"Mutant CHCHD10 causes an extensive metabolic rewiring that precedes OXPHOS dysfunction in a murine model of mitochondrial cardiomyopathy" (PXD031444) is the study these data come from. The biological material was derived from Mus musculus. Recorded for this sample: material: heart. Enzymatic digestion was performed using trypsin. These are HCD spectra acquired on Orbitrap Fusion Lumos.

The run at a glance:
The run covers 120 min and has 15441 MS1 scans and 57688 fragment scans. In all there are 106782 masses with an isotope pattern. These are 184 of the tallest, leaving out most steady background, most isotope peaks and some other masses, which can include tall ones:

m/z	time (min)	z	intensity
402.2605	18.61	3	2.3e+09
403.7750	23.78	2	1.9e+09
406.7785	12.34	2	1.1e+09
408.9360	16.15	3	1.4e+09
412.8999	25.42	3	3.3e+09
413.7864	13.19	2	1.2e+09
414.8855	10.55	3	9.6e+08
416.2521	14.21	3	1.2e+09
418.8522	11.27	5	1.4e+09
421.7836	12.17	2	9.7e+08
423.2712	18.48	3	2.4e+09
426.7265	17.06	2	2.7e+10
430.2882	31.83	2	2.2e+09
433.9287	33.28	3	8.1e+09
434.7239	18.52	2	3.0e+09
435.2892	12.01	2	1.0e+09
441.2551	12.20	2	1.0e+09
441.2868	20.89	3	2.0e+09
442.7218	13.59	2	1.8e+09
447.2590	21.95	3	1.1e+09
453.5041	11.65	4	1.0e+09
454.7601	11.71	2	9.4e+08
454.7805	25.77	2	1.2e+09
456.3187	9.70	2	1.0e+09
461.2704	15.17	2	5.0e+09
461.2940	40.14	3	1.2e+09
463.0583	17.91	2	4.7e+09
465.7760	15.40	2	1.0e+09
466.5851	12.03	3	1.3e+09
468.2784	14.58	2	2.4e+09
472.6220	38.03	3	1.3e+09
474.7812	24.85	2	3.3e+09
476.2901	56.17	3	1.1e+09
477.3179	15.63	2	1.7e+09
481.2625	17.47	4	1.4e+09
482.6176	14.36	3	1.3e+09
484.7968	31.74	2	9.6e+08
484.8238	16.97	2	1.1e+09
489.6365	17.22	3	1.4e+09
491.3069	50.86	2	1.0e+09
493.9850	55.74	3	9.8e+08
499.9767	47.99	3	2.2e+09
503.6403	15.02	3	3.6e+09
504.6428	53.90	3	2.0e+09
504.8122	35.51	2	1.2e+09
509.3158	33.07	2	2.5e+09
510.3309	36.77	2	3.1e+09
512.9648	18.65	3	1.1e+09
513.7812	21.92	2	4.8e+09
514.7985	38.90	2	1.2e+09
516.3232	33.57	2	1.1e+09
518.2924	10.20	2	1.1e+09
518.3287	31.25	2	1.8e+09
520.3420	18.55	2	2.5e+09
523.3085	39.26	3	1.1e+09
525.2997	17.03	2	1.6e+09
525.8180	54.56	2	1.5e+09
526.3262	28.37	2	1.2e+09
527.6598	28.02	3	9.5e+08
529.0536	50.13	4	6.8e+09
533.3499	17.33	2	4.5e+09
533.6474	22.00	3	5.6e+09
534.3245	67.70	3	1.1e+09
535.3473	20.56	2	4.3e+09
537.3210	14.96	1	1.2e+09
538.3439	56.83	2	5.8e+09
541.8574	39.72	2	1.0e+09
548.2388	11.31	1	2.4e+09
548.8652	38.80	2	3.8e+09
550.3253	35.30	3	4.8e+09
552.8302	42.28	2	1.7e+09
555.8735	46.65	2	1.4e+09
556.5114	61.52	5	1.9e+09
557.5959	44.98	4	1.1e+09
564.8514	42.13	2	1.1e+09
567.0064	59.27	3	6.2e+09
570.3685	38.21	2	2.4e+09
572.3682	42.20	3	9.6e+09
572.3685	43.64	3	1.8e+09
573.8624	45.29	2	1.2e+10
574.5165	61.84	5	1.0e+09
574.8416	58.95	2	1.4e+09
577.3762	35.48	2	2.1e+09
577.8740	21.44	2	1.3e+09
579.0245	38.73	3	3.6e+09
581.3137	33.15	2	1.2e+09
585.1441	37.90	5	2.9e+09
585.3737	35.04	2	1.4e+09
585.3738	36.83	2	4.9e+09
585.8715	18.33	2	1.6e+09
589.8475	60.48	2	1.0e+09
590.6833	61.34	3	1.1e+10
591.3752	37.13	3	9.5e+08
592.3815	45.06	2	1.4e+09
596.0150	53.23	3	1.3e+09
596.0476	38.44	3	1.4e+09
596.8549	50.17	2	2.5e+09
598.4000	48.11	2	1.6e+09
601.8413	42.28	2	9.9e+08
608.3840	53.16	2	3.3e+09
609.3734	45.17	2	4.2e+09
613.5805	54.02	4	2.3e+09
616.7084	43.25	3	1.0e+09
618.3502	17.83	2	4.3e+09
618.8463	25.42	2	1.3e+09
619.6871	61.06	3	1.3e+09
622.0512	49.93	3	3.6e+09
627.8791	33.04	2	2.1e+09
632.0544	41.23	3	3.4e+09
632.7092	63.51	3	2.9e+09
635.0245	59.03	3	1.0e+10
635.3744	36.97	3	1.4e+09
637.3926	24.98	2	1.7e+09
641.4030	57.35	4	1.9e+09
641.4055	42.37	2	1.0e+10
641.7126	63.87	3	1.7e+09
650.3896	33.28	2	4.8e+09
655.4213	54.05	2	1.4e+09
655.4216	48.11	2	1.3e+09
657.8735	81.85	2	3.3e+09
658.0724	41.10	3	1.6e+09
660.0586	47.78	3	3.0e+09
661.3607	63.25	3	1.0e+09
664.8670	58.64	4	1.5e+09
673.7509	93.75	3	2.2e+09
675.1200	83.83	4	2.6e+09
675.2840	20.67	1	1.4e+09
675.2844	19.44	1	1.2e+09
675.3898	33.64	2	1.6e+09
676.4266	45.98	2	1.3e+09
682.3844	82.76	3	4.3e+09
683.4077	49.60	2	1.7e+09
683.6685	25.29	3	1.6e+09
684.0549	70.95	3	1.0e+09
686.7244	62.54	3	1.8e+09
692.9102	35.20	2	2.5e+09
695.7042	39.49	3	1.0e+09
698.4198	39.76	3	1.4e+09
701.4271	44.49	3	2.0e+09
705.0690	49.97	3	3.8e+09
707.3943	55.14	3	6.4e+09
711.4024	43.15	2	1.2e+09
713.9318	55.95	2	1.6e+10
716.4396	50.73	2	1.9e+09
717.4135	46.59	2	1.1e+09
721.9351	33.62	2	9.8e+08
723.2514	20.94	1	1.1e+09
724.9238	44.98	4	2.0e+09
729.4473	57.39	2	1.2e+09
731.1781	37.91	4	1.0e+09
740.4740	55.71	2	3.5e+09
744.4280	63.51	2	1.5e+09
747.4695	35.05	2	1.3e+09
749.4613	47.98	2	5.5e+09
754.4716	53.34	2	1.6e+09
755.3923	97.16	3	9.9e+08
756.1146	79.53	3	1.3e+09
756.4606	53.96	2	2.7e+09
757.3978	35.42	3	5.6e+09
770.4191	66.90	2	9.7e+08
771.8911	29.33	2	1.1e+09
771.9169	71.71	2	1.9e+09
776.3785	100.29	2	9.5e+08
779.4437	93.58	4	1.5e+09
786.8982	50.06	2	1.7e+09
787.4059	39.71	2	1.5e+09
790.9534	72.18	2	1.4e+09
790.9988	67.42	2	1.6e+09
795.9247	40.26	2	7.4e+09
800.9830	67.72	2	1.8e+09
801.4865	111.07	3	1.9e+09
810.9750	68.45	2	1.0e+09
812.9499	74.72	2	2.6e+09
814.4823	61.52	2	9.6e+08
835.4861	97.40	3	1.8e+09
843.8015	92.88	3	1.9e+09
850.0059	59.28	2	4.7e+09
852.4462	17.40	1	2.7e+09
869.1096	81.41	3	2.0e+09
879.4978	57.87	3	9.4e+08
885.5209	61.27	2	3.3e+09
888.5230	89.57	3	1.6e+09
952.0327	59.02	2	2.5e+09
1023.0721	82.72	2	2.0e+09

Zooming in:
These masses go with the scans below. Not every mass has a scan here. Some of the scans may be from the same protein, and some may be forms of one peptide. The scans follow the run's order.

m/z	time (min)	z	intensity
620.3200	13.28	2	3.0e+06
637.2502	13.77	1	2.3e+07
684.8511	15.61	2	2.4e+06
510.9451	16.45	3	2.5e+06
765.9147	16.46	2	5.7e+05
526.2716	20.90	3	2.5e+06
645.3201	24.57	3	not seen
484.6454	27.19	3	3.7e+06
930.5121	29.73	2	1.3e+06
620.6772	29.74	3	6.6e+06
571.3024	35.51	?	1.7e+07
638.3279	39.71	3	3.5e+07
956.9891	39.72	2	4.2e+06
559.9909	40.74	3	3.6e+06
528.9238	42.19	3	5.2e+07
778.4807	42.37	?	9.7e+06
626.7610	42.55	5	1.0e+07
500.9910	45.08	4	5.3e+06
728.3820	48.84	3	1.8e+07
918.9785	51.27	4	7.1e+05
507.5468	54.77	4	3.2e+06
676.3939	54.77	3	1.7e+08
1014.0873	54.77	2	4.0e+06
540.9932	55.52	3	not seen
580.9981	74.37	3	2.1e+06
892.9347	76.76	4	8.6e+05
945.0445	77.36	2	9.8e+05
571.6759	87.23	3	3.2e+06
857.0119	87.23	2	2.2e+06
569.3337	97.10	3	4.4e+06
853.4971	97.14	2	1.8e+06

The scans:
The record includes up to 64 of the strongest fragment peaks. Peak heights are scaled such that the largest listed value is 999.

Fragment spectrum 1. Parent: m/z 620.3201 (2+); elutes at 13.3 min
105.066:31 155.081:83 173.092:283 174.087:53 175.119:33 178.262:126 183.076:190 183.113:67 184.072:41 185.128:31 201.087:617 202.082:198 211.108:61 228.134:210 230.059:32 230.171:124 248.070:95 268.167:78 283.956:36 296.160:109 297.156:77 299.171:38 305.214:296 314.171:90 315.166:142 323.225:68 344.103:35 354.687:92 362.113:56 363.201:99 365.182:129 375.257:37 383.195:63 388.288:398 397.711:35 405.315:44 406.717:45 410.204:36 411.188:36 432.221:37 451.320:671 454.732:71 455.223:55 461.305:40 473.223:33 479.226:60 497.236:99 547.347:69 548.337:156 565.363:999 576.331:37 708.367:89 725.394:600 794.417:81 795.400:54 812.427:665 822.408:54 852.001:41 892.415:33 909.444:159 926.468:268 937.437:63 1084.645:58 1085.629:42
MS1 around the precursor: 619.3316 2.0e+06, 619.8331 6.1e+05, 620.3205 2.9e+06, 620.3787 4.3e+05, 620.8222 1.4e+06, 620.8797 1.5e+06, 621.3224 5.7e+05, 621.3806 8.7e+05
Annotation:
* 451.320 = y_1
* 565.363 = y_2
* 725.394 = y_3
* 812.427 = y_4
* 406.717 = y_4²⁺
* 926.468 = y_5
* 201.087 = b_2
* 314.171 = b_3
* 548.337 = y_2-NH3
* 708.367 = y_3-NH3
* 794.417 = y_4-H2O
* 795.400 = y_4-NH3
* 397.711 = y_4-H2O²⁺
* 909.444 = y_5-NH3
* 454.732 = y_5-H2O²⁺
* 455.223 = y_5-NH3²⁺
* 183.076 = b_2-H2O
* 296.160 = b_3-H2O
* 410.204 = b_4-H2O
* 411.188 = b_4-NH3
* 497.236 = b_5-H2O
* 173.092 = a_2
* 174.087 = NS-CO internal
* 184.072 = NS-H2O internal
* 185.128 = AL internal
* 202.082 = NS internal
* 228.134 = LN internal
* 230.059 = SC[Carbamidomethyl]-H2O internal
* 248.070 = SC[Carbamidomethyl] internal
* 297.156 = LNS-H2O internal
* 299.171 = ALN internal
* 315.166 = LNS internal
* 344.103 = NSC[Carbamidomethyl]-H2O internal
* 362.113 = NSC[Carbamidomethyl] internal
* 305.214 = cleaved tag
Candidate: EALNSC[Carbamidomethyl]NK[TMTpro] (confidence 0.99)

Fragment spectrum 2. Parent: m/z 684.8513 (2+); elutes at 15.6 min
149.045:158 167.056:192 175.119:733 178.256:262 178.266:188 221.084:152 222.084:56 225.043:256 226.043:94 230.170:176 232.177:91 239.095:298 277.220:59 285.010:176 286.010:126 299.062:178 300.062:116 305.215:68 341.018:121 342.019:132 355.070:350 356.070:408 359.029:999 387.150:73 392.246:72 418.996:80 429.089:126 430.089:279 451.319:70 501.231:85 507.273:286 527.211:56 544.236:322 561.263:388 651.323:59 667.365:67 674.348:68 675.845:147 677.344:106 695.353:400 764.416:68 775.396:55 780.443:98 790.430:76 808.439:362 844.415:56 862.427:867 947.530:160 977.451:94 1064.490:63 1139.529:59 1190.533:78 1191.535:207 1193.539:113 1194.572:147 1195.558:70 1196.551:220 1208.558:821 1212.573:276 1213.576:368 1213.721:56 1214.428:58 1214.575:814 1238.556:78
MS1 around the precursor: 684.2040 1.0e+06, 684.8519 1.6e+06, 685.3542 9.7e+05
Annotation:
* 175.119 = y_1
* 561.263 = y_5
* 674.348 = y_6
* 775.396 = y_7
* 862.427 = y_8
* 977.451 = y_9
* 392.246 = b_1
* 507.273 = b_2
* 695.353 = b_4
* 808.439 = b_5
* 1194.572 = b_9
* 544.236 = y_5-NH3
* 844.415 = y_8-H2O
* 677.344 = b_4-H2O
* 790.430 = b_5-H2O
* 780.443 = a_5
* 675.845 = prec-H2O²⁺
* 387.150 = PSSD internal
* 305.215 = cleaved tag
Candidate: [TMTpro]-SDSTIPSSDR (confidence 0.99)

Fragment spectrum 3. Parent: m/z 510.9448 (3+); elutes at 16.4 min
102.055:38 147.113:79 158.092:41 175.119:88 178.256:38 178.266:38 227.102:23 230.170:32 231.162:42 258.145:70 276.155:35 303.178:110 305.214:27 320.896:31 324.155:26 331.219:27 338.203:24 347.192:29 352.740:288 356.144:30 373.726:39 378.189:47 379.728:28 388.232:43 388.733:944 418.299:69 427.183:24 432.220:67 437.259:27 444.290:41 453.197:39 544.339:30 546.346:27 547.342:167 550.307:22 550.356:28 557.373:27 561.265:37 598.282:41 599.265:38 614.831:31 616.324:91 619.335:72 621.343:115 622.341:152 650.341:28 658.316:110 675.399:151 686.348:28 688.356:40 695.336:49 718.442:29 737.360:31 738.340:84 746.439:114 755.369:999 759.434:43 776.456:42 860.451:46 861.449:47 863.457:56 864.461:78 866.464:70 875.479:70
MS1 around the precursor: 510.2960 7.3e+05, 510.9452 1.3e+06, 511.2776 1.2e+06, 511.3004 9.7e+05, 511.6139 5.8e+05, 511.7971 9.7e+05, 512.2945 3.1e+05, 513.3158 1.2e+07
Annotation:
* 175.119 = y_1
* 303.178 = y_3
* 432.220 = y_4
* 561.265 = y_5
* 658.316 = y_6
* 755.369 = y_7
* 378.189 = y_7²⁺
* 231.162 = b_1²⁺
* 331.219 = b_3²⁺
* 776.456 = b_4
* 388.733 = b_4²⁺
* 437.259 = b_5²⁺
* 550.307 = b_7²⁺
* 614.831 = b_8²⁺
* 650.341 = b_9²⁺
* 158.092 = y_1-NH3
* 737.360 = y_7-H2O
* 738.340 = y_7-NH3
* 557.373 = b_2-NH3
* 759.434 = b_4-NH3
* 379.728 = b_4-H2O²⁺
* 227.102 = PE internal
* 324.155 = PPE internal
* 356.144 = PEE internal
* 427.183 = PEEA internal
* 453.197 = PPEE internal
* 102.055 = immonium E
* 305.214 = cleaved tag
Candidate: [TMTpro]-RLSDPPEEAGR (confidence 0.99)

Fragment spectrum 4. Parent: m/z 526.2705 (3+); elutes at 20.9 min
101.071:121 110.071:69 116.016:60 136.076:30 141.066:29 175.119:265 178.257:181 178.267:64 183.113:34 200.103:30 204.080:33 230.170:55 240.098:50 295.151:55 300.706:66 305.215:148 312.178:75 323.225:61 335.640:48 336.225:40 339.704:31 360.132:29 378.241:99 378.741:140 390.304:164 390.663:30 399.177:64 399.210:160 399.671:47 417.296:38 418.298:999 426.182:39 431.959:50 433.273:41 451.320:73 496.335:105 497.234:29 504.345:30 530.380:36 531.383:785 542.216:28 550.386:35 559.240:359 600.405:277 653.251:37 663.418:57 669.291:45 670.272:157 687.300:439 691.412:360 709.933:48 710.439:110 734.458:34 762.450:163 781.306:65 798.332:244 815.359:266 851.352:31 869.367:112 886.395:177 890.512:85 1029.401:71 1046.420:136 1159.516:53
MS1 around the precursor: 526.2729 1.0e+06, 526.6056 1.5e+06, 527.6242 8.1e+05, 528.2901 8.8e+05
Annotation:
* 175.119 = y_1
* 312.178 = y_2
* 399.210 = y_3
* 559.240 = y_4
* 687.300 = y_5
* 815.359 = y_6
* 886.395 = y_7
* 1046.420 = y_8
* 1159.516 = y_9
* 418.298 = b_1
* 531.383 = b_2
* 691.412 = b_3
* 762.450 = b_4
* 890.512 = b_5
* 295.151 = y_2-NH3
* 542.216 = y_4-NH3
* 669.291 = y_5-H2O
* 670.272 = y_5-NH3
* 335.640 = y_5-NH3²⁺
* 798.332 = y_6-NH3
* 399.177 = y_6-H2O²⁺
* 399.671 = y_6-NH3²⁺
* 869.367 = y_7-NH3
* 1029.401 = y_8-NH3
* 390.304 = a_1
* 663.418 = a_3
* 734.458 = a_4
* 200.103 = AQ internal
* 360.132 = C[Carbamidomethyl]AQ internal
* 101.071 = immonium Q
* 110.071 = immonium H
* 305.215 = cleaved tag
Candidate: [TMTpro]-IIC[Carbamidomethyl]AQQC[Carbamidomethyl]SHR (confidence 0.99)

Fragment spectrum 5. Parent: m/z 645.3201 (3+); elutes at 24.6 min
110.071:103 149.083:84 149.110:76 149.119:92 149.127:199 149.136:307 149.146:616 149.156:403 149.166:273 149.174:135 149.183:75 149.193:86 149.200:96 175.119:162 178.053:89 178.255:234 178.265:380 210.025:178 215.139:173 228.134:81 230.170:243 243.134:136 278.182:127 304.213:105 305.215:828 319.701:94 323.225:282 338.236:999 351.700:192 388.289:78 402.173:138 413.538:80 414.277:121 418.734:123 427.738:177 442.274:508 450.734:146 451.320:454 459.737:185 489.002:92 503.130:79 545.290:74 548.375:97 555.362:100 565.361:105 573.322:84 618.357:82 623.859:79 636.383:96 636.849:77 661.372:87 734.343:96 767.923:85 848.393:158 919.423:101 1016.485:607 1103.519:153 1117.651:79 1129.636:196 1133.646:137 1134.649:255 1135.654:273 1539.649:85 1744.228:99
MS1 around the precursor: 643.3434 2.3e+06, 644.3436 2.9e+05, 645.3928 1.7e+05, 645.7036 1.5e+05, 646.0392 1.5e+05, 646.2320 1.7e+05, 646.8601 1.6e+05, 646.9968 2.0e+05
Annotation:
* 175.119 = y_1
* 734.343 = y_6
* 848.393 = y_7
* 919.423 = y_8
* 1016.485 = y_9
* 1103.519 = y_10
* 442.274 = b_1
* 555.362 = b_2
* 278.182 = b_2²⁺
* 351.700 = b_3²⁺
* 459.737 = b_5²⁺
* 450.734 = b_5-H2O²⁺
* 414.277 = a_1
* 110.071 = immonium H
* 305.215 = cleaved tag
Candidate: [TMTpro]-HLM[Oxidation]ESPANEMTPTR (confidence 0.99)

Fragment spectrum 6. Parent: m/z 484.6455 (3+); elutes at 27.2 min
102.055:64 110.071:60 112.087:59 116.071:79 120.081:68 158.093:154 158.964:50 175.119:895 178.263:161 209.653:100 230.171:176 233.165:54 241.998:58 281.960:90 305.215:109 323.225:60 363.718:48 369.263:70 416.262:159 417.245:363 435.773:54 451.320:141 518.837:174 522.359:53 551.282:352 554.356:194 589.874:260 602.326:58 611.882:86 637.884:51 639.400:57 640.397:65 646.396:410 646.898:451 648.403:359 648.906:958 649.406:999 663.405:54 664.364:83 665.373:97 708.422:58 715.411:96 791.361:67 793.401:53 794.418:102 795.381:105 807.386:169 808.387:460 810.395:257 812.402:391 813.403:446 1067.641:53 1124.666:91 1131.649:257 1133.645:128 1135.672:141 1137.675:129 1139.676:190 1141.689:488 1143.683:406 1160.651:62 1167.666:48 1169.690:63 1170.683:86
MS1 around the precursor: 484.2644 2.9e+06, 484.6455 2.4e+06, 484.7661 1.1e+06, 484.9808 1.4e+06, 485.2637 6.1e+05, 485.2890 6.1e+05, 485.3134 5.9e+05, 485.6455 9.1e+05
Annotation:
* 175.119 = y_1
* 416.262 = y_4
* 602.326 = y_6
* 715.411 = y_7
* 369.263 = b_1²⁺
* 518.837 = b_4²⁺
* 554.356 = b_5²⁺
* 589.874 = b_6²⁺
* 158.093 = y_1-NH3
* 102.055 = immonium E
* 112.087 = immonium R-NH3
* 305.215 = cleaved tag
Candidate: [TMTpro]-K[TMTpro]LGEAAVR (confidence 0.99)

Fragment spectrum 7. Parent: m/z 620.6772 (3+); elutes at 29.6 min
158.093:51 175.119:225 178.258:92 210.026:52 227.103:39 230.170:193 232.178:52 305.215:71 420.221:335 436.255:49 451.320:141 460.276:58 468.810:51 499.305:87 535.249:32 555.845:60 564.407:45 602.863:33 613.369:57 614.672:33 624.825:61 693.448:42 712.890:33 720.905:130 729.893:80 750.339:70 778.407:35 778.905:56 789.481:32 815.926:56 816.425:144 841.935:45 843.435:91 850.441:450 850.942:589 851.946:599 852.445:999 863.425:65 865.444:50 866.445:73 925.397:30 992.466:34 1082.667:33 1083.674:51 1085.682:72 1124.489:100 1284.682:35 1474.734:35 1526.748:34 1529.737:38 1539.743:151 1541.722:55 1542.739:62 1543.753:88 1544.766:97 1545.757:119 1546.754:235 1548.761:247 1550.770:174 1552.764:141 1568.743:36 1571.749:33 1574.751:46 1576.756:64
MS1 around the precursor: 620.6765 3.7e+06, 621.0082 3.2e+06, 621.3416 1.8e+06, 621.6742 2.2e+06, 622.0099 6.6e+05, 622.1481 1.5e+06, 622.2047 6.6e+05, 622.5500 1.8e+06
Annotation:
* 175.119 = y_1
* 420.221 = y_4
* 535.249 = y_5
* 750.339 = y_7
* 863.425 = y_8
* 992.466 = y_9
* 712.890 = y_10²⁺
* 436.255 = b_1
* 499.305 = b_3²⁺
* 555.845 = b_4²⁺
* 720.905 = b_7²⁺
* 158.093 = y_1-NH3
* 614.672 = prec-H2O³⁺
* 305.215 = cleaved tag
Candidate: [TMTpro]-MK[TMTpro]ELSQDSTGR (confidence 0.99)

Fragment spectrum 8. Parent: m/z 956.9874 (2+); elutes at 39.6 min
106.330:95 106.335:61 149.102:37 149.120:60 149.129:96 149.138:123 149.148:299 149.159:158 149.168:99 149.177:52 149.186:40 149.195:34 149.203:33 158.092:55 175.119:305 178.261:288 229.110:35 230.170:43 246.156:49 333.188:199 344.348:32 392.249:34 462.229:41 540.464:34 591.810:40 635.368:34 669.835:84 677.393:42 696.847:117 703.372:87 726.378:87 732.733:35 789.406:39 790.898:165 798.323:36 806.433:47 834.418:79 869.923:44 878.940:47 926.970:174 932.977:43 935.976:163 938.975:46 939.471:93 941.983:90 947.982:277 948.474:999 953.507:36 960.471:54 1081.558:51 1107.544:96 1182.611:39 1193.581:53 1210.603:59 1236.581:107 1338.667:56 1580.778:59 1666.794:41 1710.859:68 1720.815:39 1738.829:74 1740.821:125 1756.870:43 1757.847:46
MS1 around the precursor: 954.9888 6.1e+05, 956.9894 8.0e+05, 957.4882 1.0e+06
Annotation:
* 175.119 = y_1
* 246.156 = y_2
* 333.188 = y_3
* 462.229 = y_4
* 703.372 = y_6
* 960.471 = y_8
* 1107.544 = y_9
* 1236.581 = y_10
* 696.847 = y_11²⁺
* 392.249 = b_1
* 677.393 = b_3
* 806.433 = b_4
* 953.507 = b_5
* 1081.558 = b_6
* 1210.603 = b_7
* 1338.667 = b_8
* 669.835 = b_8²⁺
* 726.378 = b_9²⁺
* 1580.778 = b_10
* 790.898 = b_10²⁺
* 834.418 = b_11²⁺
* 869.923 = b_12²⁺
* 158.092 = y_1-NH3
* 789.406 = b_4-NH3
* 1193.581 = b_7-NH3
* 1182.611 = a_7
* 947.982 = prec-H2O²⁺
* 948.474 = prec-NH3²⁺
Candidate: [TMTpro]-SEREFQEQLESAR (confidence 0.99)

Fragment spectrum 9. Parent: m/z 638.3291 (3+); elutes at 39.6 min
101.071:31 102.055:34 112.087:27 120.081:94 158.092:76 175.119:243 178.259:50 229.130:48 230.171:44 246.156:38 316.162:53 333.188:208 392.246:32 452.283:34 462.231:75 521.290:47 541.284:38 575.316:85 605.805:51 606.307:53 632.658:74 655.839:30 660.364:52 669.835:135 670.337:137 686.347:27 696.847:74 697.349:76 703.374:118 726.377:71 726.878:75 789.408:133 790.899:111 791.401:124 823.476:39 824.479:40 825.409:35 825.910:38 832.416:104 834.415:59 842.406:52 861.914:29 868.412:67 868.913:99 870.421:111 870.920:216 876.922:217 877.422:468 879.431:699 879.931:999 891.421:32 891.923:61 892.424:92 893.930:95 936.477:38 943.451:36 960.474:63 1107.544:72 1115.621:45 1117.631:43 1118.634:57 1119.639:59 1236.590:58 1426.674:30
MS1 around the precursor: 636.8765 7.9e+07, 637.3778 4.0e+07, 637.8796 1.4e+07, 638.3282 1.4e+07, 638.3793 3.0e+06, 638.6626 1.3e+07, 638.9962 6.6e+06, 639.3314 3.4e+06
The same neutral mass as scan 8, at another charge and at about the same time. The peaks in common include scan 8's y_2, y_3, y_4, y_6, y_8, y_9, y_10 and y_11²⁺.
Annotation:
* 175.119 = y_1
* 246.156 = y_2
* 333.188 = y_3
* 462.231 = y_4
* 575.316 = y_5
* 703.374 = y_6
* 832.416 = y_7
* 960.474 = y_8
* 1107.544 = y_9
* 1236.590 = y_10
* 696.847 = y_11²⁺
* 392.246 = b_1
* 521.290 = b_2
* 541.284 = b_6²⁺
* 605.805 = b_7²⁺
* 669.835 = b_8²⁺
* 726.377 = b_9²⁺
* 790.899 = b_10²⁺
* 834.415 = b_11²⁺
* 158.092 = y_1-NH3
* 229.130 = y_2-NH3
* 316.162 = y_3-NH3
* 686.347 = y_6-NH3
* 943.451 = y_8-NH3
* 660.364 = b_3-NH3
* 789.408 = b_4-NH3
* 936.477 = b_5-NH3
* 825.409 = b_11-H2O²⁺
* 632.658 = prec-NH3³⁺
* 101.071 = immonium Q
* 102.055 = immonium E
* 112.087 = immonium R-NH3
* 120.081 = immonium F
* 606.307 = b_7²⁺+i
* 670.337 = b_8²⁺+i
* 697.349 = y_11²⁺+i
* 726.878 = b_9²⁺+i
* 791.401 = b_10²⁺+i
* 825.910 = b_11-H2O²⁺+i
Candidate: [TMTpro]-SEREFQEQLESAR (confidence 0.99)

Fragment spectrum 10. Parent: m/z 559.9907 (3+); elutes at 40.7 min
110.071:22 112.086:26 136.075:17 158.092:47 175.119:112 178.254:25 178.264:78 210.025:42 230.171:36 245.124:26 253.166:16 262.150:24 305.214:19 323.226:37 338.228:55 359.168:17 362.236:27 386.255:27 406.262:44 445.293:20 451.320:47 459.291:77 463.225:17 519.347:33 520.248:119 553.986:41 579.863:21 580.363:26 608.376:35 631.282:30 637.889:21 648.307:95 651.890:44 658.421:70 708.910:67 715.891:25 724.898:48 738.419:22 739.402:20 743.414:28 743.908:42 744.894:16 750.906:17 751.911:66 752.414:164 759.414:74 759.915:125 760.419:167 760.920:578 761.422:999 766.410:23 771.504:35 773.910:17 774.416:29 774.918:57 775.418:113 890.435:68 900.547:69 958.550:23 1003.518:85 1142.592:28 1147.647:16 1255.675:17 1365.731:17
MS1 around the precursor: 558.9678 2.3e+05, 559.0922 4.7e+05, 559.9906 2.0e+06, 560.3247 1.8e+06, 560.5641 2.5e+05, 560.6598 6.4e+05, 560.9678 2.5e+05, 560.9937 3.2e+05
Annotation:
* 175.119 = y_1
* 262.150 = y_2
* 463.225 = y_4
* 520.248 = y_5
* 648.307 = y_6
* 890.435 = y_8
* 1003.518 = y_9
* 406.262 = b_1
* 519.347 = b_2
* 338.228 = b_3²⁺
* 459.291 = b_5²⁺
* 579.863 = b_7²⁺
* 608.376 = b_8²⁺
* 651.890 = b_9²⁺
* 708.910 = b_10²⁺
* 158.092 = y_1-NH3
* 245.124 = y_2-NH3
* 359.168 = y_3-NH3
* 631.282 = y_6-NH3
* 1142.592 = y_10-NH3
* 1255.675 = y_11-NH3
* 658.421 = b_3-NH3
* 771.504 = b_4-NH3
* 386.255 = b_4-NH3²⁺
* 900.547 = b_5-NH3
* 743.908 = b_11-NH3²⁺
* 553.986 = prec-H2O³⁺
* 112.086 = immonium R-NH3
* 305.214 = cleaved tag
* 580.363 = b_7²⁺+i
Candidate: [TMTpro]-TIRLELQGSNSR (confidence 0.99)

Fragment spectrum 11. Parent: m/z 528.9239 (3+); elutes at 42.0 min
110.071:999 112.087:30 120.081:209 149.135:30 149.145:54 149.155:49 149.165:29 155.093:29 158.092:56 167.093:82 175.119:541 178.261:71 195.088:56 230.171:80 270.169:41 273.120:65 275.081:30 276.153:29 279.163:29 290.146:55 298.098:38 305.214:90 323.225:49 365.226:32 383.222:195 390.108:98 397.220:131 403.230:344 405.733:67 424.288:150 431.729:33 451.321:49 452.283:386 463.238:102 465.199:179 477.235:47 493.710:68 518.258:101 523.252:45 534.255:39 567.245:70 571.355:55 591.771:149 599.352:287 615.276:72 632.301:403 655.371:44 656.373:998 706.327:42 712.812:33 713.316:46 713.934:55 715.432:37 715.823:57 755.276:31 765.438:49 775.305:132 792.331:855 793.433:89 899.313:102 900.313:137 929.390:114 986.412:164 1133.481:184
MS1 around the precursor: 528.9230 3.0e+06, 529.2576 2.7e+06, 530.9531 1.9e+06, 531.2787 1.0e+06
Annotation:
* 175.119 = y_1
* 290.146 = y_2
* 403.230 = y_3
* 518.258 = y_4
* 632.301 = y_5
* 792.331 = y_6
* 929.390 = y_7
* 465.199 = y_7²⁺
* 986.412 = y_8
* 493.710 = y_8²⁺
* 1133.481 = y_9
* 567.245 = y_9²⁺
* 452.283 = b_1
* 599.352 = b_2
* 656.373 = b_3
* 793.433 = b_4
* 397.220 = b_4²⁺
* 477.235 = b_5²⁺
* 534.255 = b_6²⁺
* 591.771 = b_7²⁺
* 158.092 = y_1-NH3
* 273.120 = y_2-NH3
* 615.276 = y_5-NH3
* 775.305 = y_6-NH3
* 424.288 = a_1
* 571.355 = a_2
* 765.438 = a_4
* 523.252 = prec-NH3³⁺
* 167.093 = GH-CO internal
* 195.088 = GH internal
* 275.081 = C[Carbamidomethyl]N internal
* 298.098 = HC[Carbamidomethyl] internal
* 390.108 = C[Carbamidomethyl]ND internal
* 110.071 = immonium H
* 112.087 = immonium R-NH3
* 120.081 = immonium F
* 305.214 = cleaved tag
Candidate: [TMTpro]-FFGHC[Carbamidomethyl]NDLDR (confidence 0.99)

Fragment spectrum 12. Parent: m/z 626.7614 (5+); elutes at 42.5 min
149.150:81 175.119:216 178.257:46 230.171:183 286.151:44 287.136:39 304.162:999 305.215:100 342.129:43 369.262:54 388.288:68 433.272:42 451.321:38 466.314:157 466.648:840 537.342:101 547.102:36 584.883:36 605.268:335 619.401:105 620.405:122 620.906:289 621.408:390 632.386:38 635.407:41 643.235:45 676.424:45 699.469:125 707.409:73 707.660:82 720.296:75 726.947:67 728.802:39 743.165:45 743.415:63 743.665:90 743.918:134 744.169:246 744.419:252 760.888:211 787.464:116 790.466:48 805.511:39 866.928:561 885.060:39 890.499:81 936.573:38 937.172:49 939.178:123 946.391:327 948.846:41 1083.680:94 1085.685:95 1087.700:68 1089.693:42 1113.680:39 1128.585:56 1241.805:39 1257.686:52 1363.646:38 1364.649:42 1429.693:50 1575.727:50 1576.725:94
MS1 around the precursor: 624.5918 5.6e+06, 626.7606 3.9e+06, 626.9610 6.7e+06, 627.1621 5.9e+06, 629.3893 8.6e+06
Annotation:
* 175.119 = y_1
* 304.162 = y_2
* 605.268 = y_4
* 720.296 = y_5
* 946.391 = y_7
* 760.888 = y_10²⁺
* 866.928 = y_12²⁺
* 369.262 = b_1²⁺
* 699.469 = b_4²⁺
* 466.648 = b_4³⁺
* 805.511 = b_6²⁺
* 537.342 = b_6³⁺
* 728.802 = b_9³⁺
* 286.151 = y_2-H2O
* 287.136 = y_2-NH3
* 342.129 = PED internal
* 643.235 = PEDWD internal
* 787.464 = PDAAK[TMTpro] internal
* 305.215 = cleaved tag
Candidate: [TMTpro]-K[TMTpro]IK[TMTpro]DPDAAK[TMTpro]PEDWDER (confidence 0.99)

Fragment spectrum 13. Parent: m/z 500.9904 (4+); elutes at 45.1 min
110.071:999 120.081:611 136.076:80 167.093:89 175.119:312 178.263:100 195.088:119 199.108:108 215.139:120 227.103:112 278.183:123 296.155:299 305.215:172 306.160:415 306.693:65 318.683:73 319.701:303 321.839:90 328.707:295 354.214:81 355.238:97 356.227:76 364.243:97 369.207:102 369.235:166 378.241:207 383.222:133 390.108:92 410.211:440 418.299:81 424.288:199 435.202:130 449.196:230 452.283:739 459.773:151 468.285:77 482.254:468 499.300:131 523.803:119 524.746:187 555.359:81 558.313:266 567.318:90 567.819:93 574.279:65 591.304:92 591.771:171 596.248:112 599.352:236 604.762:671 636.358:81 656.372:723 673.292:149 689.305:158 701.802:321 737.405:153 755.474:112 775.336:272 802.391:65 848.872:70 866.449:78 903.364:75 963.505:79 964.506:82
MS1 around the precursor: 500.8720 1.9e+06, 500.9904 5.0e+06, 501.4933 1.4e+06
Relative to scan 11, the neutral mass is about 416.18 Da heavier. The peaks in common include scan 11's b_1, b_2, b_3, b_7²⁺ and y_1. Moved by the same mass, divided by the ion's charge: that scan's y_7²⁺ to 673.292 (y_10²⁺ here), y_8²⁺ to 701.802 (y_11²⁺ here), y_9²⁺ to 775.336 (y_12²⁺ here).
Annotation:
* 175.119 = y_1
* 306.160 = y_2
* 435.202 = y_3
* 591.304 = y_4
* 296.155 = y_4²⁺
* 410.211 = y_6²⁺
* 524.746 = y_8²⁺
* 604.762 = y_9²⁺
* 673.292 = y_10²⁺
* 449.196 = y_10³⁺
* 701.802 = y_11²⁺
* 775.336 = y_12²⁺
* 452.283 = b_1
* 599.352 = b_2
* 656.372 = b_3
* 591.771 = b_7²⁺
* 574.279 = y_4-NH3
* 689.305 = y_5-NH3
* 802.391 = y_6-NH3
* 596.248 = y_9-NH3²⁺
* 424.288 = a_1
* 167.093 = GH-CO internal
* 195.088 = GH internal
* 390.108 = C[Carbamidomethyl]ND internal
* 110.071 = immonium H
* 120.081 = immonium F
* 305.215 = cleaved tag
Candidate: [TMTpro]-FFGHC[Carbamidomethyl]NDLDREMR (confidence 0.99)

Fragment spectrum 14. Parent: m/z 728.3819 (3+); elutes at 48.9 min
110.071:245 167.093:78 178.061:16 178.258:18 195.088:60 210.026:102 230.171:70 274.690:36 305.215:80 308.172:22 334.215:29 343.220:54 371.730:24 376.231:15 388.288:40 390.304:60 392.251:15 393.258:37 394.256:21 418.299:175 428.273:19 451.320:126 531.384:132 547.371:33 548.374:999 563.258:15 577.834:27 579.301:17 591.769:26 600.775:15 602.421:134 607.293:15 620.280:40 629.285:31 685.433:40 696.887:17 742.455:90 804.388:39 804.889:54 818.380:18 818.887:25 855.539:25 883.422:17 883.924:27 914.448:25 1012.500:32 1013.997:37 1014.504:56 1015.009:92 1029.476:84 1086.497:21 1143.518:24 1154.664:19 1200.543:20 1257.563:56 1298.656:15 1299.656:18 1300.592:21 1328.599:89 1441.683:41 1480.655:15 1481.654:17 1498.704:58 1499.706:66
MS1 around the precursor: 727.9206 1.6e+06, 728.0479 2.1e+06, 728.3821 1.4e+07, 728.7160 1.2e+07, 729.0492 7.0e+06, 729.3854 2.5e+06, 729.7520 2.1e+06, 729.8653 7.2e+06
Annotation:
* 451.320 = y_1
* 548.374 = y_2
* 274.690 = y_2²⁺
* 685.433 = y_3
* 343.220 = y_3²⁺
* 1498.704 = b_11
* 110.071 = immonium H
* 305.215 = cleaved tag
* 1499.706 = b_11+i
Candidate: [TMTpro]-M[Oxidation]ATDMSQ[Deamidated]GELIHPK[TMTpro] (confidence 0.25); alternatively [TMTpro]-MATDM[Oxidation]SQ[Deamidated]GELIHPK[TMTpro] (confidence 0.05); alternatively other (confidence 0.70)
Too few site-determining ions to place the modification firmly.

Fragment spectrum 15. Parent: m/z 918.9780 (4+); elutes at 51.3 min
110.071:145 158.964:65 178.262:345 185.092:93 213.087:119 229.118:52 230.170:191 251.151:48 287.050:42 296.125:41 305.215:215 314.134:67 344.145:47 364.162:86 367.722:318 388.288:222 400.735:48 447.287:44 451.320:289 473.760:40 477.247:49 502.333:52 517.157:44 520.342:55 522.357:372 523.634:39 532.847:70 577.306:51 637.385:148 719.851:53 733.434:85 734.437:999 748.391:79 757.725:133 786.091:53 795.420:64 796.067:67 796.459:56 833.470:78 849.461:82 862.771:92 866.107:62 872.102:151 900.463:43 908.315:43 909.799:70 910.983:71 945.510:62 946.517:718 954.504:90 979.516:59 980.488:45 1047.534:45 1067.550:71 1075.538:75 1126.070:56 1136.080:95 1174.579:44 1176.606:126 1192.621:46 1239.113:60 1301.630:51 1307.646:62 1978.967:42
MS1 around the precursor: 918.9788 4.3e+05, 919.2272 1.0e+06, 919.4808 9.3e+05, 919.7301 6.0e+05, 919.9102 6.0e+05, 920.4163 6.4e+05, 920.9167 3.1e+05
Annotation:
* 451.320 = y_1
* 522.357 = y_2
* 637.385 = y_3
* 734.437 = y_4
* 367.722 = y_4²⁺
* 849.461 = y_5
* 946.517 = y_6
* 473.760 = y_6²⁺
* 229.118 = b_2
* 344.145 = b_3
* 1176.606 = b_8
* 1126.070 = b_14²⁺
* 1239.113 = b_16²⁺
* 1307.646 = b_17²⁺
* 872.102 = b_17³⁺
* 909.799 = b_18³⁺
* 980.488 = b_20³⁺
* 185.092 = DP-CO internal
* 213.087 = DP internal
* 251.151 = HI internal
* 296.125 = DPT-H2O internal
* 314.134 = DPT internal
* 364.162 = PEH internal
* 477.247 = PEHI internal
* 502.333 = SK[TMTpro]-H2O internal
* 520.342 = SK[TMTpro] internal
* 796.459 = K[TMTpro]PEH internal
* 833.470 = PTDSK[TMTpro] internal
* 1075.538 = PEDWDK[TMTpro] internal
* 110.071 = immonium H
* 305.215 = cleaved tag
Candidate: IDDPTDSK[TMTpro]PEDWDK[TMTpro]PEHIPDPDAK[TMTpro] (confidence 0.99)

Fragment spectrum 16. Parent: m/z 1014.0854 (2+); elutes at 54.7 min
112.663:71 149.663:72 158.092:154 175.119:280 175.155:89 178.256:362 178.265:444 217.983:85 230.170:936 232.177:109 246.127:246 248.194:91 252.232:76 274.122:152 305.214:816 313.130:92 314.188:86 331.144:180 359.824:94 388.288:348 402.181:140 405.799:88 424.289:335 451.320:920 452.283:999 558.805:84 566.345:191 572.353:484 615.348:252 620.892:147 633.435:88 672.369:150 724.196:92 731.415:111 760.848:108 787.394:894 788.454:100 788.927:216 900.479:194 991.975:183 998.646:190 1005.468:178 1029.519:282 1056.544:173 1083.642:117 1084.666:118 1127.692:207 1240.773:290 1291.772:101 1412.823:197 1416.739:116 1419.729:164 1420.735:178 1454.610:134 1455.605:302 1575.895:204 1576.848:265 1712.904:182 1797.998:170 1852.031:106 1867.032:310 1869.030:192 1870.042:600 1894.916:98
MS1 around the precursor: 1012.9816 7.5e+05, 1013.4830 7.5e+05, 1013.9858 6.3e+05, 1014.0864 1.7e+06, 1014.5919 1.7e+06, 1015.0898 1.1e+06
Annotation:
* 451.320 = y_1
* 566.345 = y_2
* 998.646 = y_3
* 1127.692 = y_4
* 1240.773 = y_5
* 620.892 = y_5²⁺
* 1412.823 = y_7
* 1575.895 = y_8
* 788.454 = y_8²⁺
* 452.283 = b_1
* 615.348 = b_2
* 672.369 = b_3
* 787.394 = b_4
* 900.479 = b_5
* 1029.519 = b_6
* 731.415 = b_7²⁺
* 1576.848 = b_8
* 788.927 = b_8²⁺
* 424.289 = a_1
* 305.214 = cleaved tag
Candidate: [TMTpro]-FYGDLEK[TMTpro]DK[TMTpro] (confidence 0.99)

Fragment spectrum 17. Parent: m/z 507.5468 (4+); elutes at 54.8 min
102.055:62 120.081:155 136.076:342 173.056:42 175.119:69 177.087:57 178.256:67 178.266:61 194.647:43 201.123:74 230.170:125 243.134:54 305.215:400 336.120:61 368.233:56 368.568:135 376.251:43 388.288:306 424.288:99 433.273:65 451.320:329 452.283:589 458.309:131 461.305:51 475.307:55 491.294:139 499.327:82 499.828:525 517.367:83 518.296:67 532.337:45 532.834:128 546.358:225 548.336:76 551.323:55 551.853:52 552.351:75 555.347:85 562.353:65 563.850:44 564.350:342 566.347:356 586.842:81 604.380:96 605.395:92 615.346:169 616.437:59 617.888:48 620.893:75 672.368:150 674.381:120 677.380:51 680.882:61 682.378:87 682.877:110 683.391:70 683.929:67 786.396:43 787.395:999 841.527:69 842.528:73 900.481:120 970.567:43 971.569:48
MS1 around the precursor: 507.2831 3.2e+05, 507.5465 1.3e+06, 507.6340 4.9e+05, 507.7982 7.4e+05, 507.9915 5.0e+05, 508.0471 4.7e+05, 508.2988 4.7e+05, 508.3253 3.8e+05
The same neutral mass as scan 16, in a different charge state and at about the same time. Shared peaks include that scan's b_1, b_2, b_3, b_4, b_5, y_1, y_2 and y_5²⁺.
Annotation:
* 451.320 = y_1
* 566.347 = y_2
* 499.828 = y_3²⁺
* 564.350 = y_4²⁺
* 620.893 = y_5²⁺
* 452.283 = b_1
* 615.346 = b_2
* 672.368 = b_3
* 787.395 = b_4
* 900.481 = b_5
* 548.336 = y_2-H2O
* 555.347 = y_4-H2O²⁺
* 424.288 = a_1
* 173.056 = GD internal
* 243.134 = LE internal
* 336.120 = YGD internal
* 562.353 = EK[TMTpro] internal
* 677.380 = EK[TMTpro]D internal
* 102.055 = immonium E
* 120.081 = immonium F
* 136.076 = immonium Y
* 305.215 = cleaved tag
Candidate: [TMTpro]-FYGDLEK[TMTpro]DK[TMTpro] (confidence 0.99)

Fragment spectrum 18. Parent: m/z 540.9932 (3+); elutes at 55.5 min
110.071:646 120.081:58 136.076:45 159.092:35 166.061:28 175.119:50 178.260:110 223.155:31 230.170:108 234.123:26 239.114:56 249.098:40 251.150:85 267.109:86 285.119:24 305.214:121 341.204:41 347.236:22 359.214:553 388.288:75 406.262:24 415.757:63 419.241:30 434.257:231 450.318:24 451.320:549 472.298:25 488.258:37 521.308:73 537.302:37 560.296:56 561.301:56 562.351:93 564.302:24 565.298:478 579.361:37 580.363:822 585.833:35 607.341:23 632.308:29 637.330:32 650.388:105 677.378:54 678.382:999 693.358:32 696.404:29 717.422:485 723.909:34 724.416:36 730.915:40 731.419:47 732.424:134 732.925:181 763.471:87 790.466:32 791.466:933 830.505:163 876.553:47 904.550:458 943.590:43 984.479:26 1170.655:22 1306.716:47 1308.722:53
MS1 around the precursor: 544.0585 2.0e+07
Annotation:
* 451.320 = y_1
* 580.363 = y_2
* 717.422 = y_3
* 359.214 = y_3²⁺
* 830.505 = y_4
* 415.757 = y_4²⁺
* 943.590 = y_5
* 472.298 = y_5²⁺
* 434.257 = b_1
* 565.298 = b_2
* 678.382 = b_3
* 791.466 = b_4
* 904.550 = b_5
* 521.308 = b_6²⁺
* 1170.655 = b_7
* 585.833 = b_7²⁺
* 562.351 = y_2-H2O
* 406.262 = a_1
* 537.302 = a_2
* 650.388 = a_3
* 763.471 = a_4
* 876.553 = a_5
* 223.155 = LH-CO internal
* 239.114 = HE-CO internal
* 249.098 = HE-H2O internal
* 251.150 = LH internal
* 267.109 = HE internal
* 110.071 = immonium H
* 305.214 = cleaved tag
Candidate: [TMTpro]-EMLLLHEK[TMTpro] (confidence 0.99)

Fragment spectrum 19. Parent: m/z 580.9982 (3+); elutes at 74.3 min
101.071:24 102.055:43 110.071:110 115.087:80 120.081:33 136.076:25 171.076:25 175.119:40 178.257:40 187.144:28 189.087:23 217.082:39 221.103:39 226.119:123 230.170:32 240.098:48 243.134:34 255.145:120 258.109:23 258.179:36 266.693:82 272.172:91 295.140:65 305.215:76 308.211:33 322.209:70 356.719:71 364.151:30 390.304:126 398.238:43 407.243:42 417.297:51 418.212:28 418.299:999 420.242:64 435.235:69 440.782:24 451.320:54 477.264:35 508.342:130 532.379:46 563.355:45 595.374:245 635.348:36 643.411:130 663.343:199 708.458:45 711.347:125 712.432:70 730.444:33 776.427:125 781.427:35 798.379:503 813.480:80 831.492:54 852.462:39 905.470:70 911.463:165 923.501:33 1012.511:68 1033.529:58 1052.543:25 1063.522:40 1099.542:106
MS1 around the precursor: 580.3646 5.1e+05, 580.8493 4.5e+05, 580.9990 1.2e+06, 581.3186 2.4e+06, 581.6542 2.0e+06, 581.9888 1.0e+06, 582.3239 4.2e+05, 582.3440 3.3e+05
Annotation:
* 451.320 = y_1
* 508.342 = y_2
* 595.374 = y_3
* 708.458 = y_4
* 420.242 = b_1
* 477.264 = b_2
* 663.343 = b_3
* 776.427 = b_4
* 905.470 = b_5
* 1033.529 = b_6
* 635.348 = a_3
* 101.071 = immonium Q
* 102.055 = immonium E
* 305.215 = cleaved tag
Candidate: [TMTpro]-N[Deamidated]GWLEQISGK[TMTpro] (confidence 0.99)

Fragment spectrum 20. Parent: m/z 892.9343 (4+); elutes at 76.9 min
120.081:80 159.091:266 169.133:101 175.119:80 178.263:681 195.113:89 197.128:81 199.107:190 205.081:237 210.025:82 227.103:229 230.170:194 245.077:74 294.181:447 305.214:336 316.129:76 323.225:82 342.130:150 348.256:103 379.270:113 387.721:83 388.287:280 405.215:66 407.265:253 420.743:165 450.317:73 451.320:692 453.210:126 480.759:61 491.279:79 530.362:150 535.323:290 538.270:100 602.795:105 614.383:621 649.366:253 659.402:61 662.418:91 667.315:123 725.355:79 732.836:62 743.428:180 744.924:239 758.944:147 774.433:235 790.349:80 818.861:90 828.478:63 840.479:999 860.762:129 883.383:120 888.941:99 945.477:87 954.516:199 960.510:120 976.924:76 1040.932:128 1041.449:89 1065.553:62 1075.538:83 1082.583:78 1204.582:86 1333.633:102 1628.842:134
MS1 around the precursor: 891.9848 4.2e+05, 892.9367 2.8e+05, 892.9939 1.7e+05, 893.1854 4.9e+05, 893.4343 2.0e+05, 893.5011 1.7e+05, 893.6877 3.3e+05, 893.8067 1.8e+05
Annotation:
* 451.320 = y_1
* 614.383 = y_2
* 743.428 = y_3
* 840.479 = y_4
* 420.743 = y_4²⁺
* 954.516 = y_5
* 1082.583 = y_6
* 744.924 = y_10²⁺
* 530.362 = b_2
* 659.402 = b_3
* 774.433 = b_4
* 387.721 = b_4²⁺
* 960.510 = b_5
* 480.759 = b_5²⁺
* 1075.538 = b_6
* 538.270 = b_6²⁺
* 1204.582 = b_7
* 602.795 = b_7²⁺
* 1333.633 = b_8
* 667.315 = b_8²⁺
* 732.836 = b_9²⁺
* 790.349 = b_10²⁺
* 818.861 = b_11²⁺
* 883.383 = b_12²⁺
* 1065.553 = y_6-NH3
* 169.133 = PV-CO internal
* 195.113 = PP internal
* 197.128 = PV internal
* 199.107 = PE-CO internal
* 227.103 = PE internal
* 245.077 = ED internal
* 294.181 = PPV internal
* 316.129 = EW internal
* 342.130 = PED internal
* 407.265 = PPVI internal
* 535.323 = PPVIQ internal
* 649.366 = PPVIQN internal
* 159.091 = immonium W
* 305.214 = cleaved tag
Candidate: K[TMTpro]PEDWDEEMDGEWEPPVIQNPEYK[TMTpro] (confidence 0.85); alternatively [TMTpro]-KPEDWDEEMDGEWEPPVIQNPEYK[TMTpro] (confidence 0.10)
Too few site-determining ions to place the modification firmly.

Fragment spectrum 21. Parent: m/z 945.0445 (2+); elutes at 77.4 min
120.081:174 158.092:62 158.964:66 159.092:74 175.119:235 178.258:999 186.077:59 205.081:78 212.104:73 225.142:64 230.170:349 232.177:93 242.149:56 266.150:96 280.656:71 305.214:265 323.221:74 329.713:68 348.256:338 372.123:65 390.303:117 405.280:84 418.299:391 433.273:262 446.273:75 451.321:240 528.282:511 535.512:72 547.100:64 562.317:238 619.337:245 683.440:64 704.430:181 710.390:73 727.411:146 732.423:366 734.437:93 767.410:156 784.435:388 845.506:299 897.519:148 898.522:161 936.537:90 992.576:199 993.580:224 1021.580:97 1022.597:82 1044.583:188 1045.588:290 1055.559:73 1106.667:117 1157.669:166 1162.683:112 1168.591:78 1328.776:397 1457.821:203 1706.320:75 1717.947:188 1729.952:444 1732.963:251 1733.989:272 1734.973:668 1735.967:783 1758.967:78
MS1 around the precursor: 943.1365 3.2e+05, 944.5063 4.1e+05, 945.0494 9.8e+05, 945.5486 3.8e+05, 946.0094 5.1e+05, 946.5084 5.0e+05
Annotation:
* 175.119 = y_1
* 446.273 = y_4
* 727.411 = y_7
* 784.435 = y_8
* 897.519 = y_9
* 1044.583 = y_10
* 1157.669 = y_11
* 433.273 = b_1
* 562.317 = b_2
* 619.337 = b_3
* 732.423 = b_4
* 845.506 = b_5
* 992.576 = b_6
* 1162.683 = b_8
* 158.092 = y_1-NH3
* 710.390 = y_7-NH3
* 767.410 = y_8-NH3
* 405.280 = a_1
* 704.430 = a_4
* 936.537 = prec-NH3²⁺
* 120.081 = immonium F
* 305.214 = cleaved tag
* 898.522 = y_9+i
* 993.580 = b_6+i
Candidate: [TMTpro]-QEGIIFIGPPSSAIR (confidence 0.99)

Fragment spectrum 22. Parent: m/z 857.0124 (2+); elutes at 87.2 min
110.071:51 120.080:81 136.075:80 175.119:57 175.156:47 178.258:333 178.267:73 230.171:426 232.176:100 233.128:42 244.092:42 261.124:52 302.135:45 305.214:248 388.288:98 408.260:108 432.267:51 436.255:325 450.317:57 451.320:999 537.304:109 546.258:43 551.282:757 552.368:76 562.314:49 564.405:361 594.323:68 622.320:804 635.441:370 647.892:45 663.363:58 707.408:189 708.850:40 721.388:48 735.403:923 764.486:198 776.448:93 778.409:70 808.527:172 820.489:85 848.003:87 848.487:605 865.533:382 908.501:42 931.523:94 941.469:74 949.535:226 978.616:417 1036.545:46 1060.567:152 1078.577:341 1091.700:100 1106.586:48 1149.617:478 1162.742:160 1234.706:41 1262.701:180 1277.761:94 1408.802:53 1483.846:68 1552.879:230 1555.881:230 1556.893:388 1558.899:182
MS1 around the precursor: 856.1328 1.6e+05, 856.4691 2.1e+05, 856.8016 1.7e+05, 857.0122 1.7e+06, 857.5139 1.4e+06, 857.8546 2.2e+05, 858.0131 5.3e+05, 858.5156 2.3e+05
Annotation:
* 451.320 = y_1
* 564.405 = y_2
* 635.441 = y_3
* 764.486 = y_4
* 865.533 = y_5
* 978.616 = y_6
* 1091.700 = y_7
* 1162.742 = y_8
* 1277.761 = y_9
* 436.255 = b_1
* 551.282 = b_2
* 622.320 = b_3
* 735.403 = b_4
* 848.487 = b_5
* 949.535 = b_6
* 1078.577 = b_7
* 1149.617 = b_8
* 1262.701 = b_9
* 931.523 = b_6-H2O
* 1060.567 = b_7-H2O
* 408.260 = a_1
* 594.323 = a_3
* 707.408 = a_4
* 820.489 = a_5
* 1234.706 = a_9
* 848.003 = prec-H2O²⁺
* 302.135 = TEA internal
* 305.214 = cleaved tag
Candidate: [TMTpro]-MDAILTEAIK[TMTpro] (confidence 0.99)

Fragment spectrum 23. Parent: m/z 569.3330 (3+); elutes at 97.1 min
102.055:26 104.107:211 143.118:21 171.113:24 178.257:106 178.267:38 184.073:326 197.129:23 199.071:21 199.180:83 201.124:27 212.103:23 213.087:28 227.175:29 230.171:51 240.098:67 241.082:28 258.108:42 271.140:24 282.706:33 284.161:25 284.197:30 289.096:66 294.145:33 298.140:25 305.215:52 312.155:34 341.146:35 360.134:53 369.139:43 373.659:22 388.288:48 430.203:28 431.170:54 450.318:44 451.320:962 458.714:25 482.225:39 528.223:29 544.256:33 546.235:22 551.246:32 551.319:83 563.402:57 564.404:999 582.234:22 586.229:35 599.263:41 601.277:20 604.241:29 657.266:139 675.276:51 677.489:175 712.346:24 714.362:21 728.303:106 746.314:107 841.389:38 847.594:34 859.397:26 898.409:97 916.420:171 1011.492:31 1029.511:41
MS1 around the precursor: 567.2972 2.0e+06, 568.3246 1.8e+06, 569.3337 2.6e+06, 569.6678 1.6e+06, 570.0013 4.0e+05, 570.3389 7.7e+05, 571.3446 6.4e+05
Annotation:
* 451.320 = y_1
* 564.404 = y_2
* 282.706 = y_2²⁺
* 677.489 = y_3
* 847.594 = y_5
* 604.241 = b_5
* 675.276 = b_6
* 746.314 = b_7
* 859.397 = b_8
* 916.420 = b_9
* 1029.511 = b_10
* 199.071 = b_2-H2O
* 298.140 = b_3-H2O
* 586.229 = b_5-H2O
* 657.266 = b_6-H2O
* 728.303 = b_7-H2O
* 841.389 = b_8-H2O
* 898.409 = b_9-H2O
* 1011.492 = b_10-H2O
* 102.055 = a_1
* 143.118 = LG-CO internal
* 171.113 = LG internal
* 199.180 = LI-CO internal
* 227.175 = LI internal
* 271.140 = QAA internal
* 284.197 = LGL internal
* 289.096 = C[Carbamidomethyl]Q internal
* 360.134 = C[Carbamidomethyl]QA internal
* 431.170 = C[Carbamidomethyl]QAA internal
* 305.215 = cleaved tag
Candidate: ESVC[Carbamidomethyl]QAALGLILK[TMTpro] (confidence 0.99)

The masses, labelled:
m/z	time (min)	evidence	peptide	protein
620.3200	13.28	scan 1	EALNSC[Carbamidomethyl]NK[TMTpro]	Ncl
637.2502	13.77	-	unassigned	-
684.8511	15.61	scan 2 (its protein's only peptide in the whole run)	[TMTpro]-SDSTIPSSDR	Ank2 (rests on one peptide)
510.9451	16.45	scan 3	[TMTpro]-RLSDPPEEAGR	Cmc2
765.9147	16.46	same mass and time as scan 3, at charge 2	[TMTpro]-RLSDPPEEAGR	Cmc2
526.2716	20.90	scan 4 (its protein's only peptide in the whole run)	[TMTpro]-IIC[Carbamidomethyl]AQQC[Carbamidomethyl]SHR	Egfr (rests on one peptide)
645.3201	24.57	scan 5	[TMTpro]-HLM[Oxidation]ESPANEMTPTR	Lap3
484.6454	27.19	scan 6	[TMTpro]-K[TMTpro]LGEAAVR	Mccc1
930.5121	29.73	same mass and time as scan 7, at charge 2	[TMTpro]-MK[TMTpro]ELSQDSTGR	Sms
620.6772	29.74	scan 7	[TMTpro]-MK[TMTpro]ELSQDSTGR	Sms
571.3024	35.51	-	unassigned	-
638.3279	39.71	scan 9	[TMTpro]-SEREFQEQLESAR	Mccc1
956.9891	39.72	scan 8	[TMTpro]-SEREFQEQLESAR	Mccc1
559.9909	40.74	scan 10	[TMTpro]-TIRLELQGSNSR	Ncl
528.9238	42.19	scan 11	[TMTpro]-FFGHC[Carbamidomethyl]NDLDR	Cmc2
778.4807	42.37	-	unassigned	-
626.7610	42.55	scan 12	[TMTpro]-K[TMTpro]IK[TMTpro]DPDAAK[TMTpro]PEDWDER	Calr
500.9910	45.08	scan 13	[TMTpro]-FFGHC[Carbamidomethyl]NDLDREMR	Cmc2
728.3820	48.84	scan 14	[TMTpro]-M[Oxidation]ATDMSQ[Deamidated]GELIHPK[TMTpro] (only a guess)	Hp1bp3, if the peptide is right
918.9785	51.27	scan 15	IDDPTDSK[TMTpro]PEDWDK[TMTpro]PEHIPDPDAK[TMTpro]	Calr
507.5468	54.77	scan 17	[TMTpro]-FYGDLEK[TMTpro]DK[TMTpro]	Calr
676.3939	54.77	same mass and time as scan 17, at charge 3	[TMTpro]-FYGDLEK[TMTpro]DK[TMTpro]	Calr
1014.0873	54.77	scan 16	[TMTpro]-FYGDLEK[TMTpro]DK[TMTpro]	Calr
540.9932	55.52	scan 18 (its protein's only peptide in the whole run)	[TMTpro]-EMLLLHEK[TMTpro]	Bloc1s6 (rests on one peptide)
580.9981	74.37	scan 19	[TMTpro]-N[Deamidated]GWLEQISGK[TMTpro]	Hp1bp3
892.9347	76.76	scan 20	K[TMTpro]PEDWDEEMDGEWEPPVIQNPEYK[TMTpro] (site uncertain)	Calr
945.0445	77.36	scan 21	[TMTpro]-QEGIIFIGPPSSAIR	Mccc1
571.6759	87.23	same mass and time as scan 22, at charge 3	[TMTpro]-MDAILTEAIK[TMTpro]	Hp1bp3
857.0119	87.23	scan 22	[TMTpro]-MDAILTEAIK[TMTpro]	Hp1bp3
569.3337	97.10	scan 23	ESVC[Carbamidomethyl]QAALGLILK[TMTpro]	Mccc1
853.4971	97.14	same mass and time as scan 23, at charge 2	ESVC[Carbamidomethyl]QAALGLILK[TMTpro]	Mccc1

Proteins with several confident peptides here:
- Scans 1 and 10: 2 peptides of Nucleolin (Ncl, P09405). These scans cover residues 539-546 and 553-564 of its 707 residues.
- Scans 3, 11 and 13: 3 peptides of COX assembly mitochondrial protein 2 homolog (Cmc2, Q8K199). These scans cover residues 33-45 and 69-79 of its 79 residues.
- Scans 6, 8, 9, 21 and 23: 4 peptides of Methylcrotonoyl-CoA carboxylase subunit alpha, mitochondrial (Mccc1, Q99MR8). These scans cover residues 140-154, 216-228, 297-304 and 502-514 of its 717 residues.
- Scans 12, 15, 16, 17 and 20: 4 peptides of Calreticulin (Calr, P14211). These scans cover residues 56-64, 207-222 and 225-272 of its 416 residues.
- Scans 19 and 22: 2 peptides of Heterochromatin protein 1-binding protein 3 (Hp1bp3, Q3TEA8). These scans cover residues 163-172 and 394-403 of its 554 residues. Scan 14 may belong here too.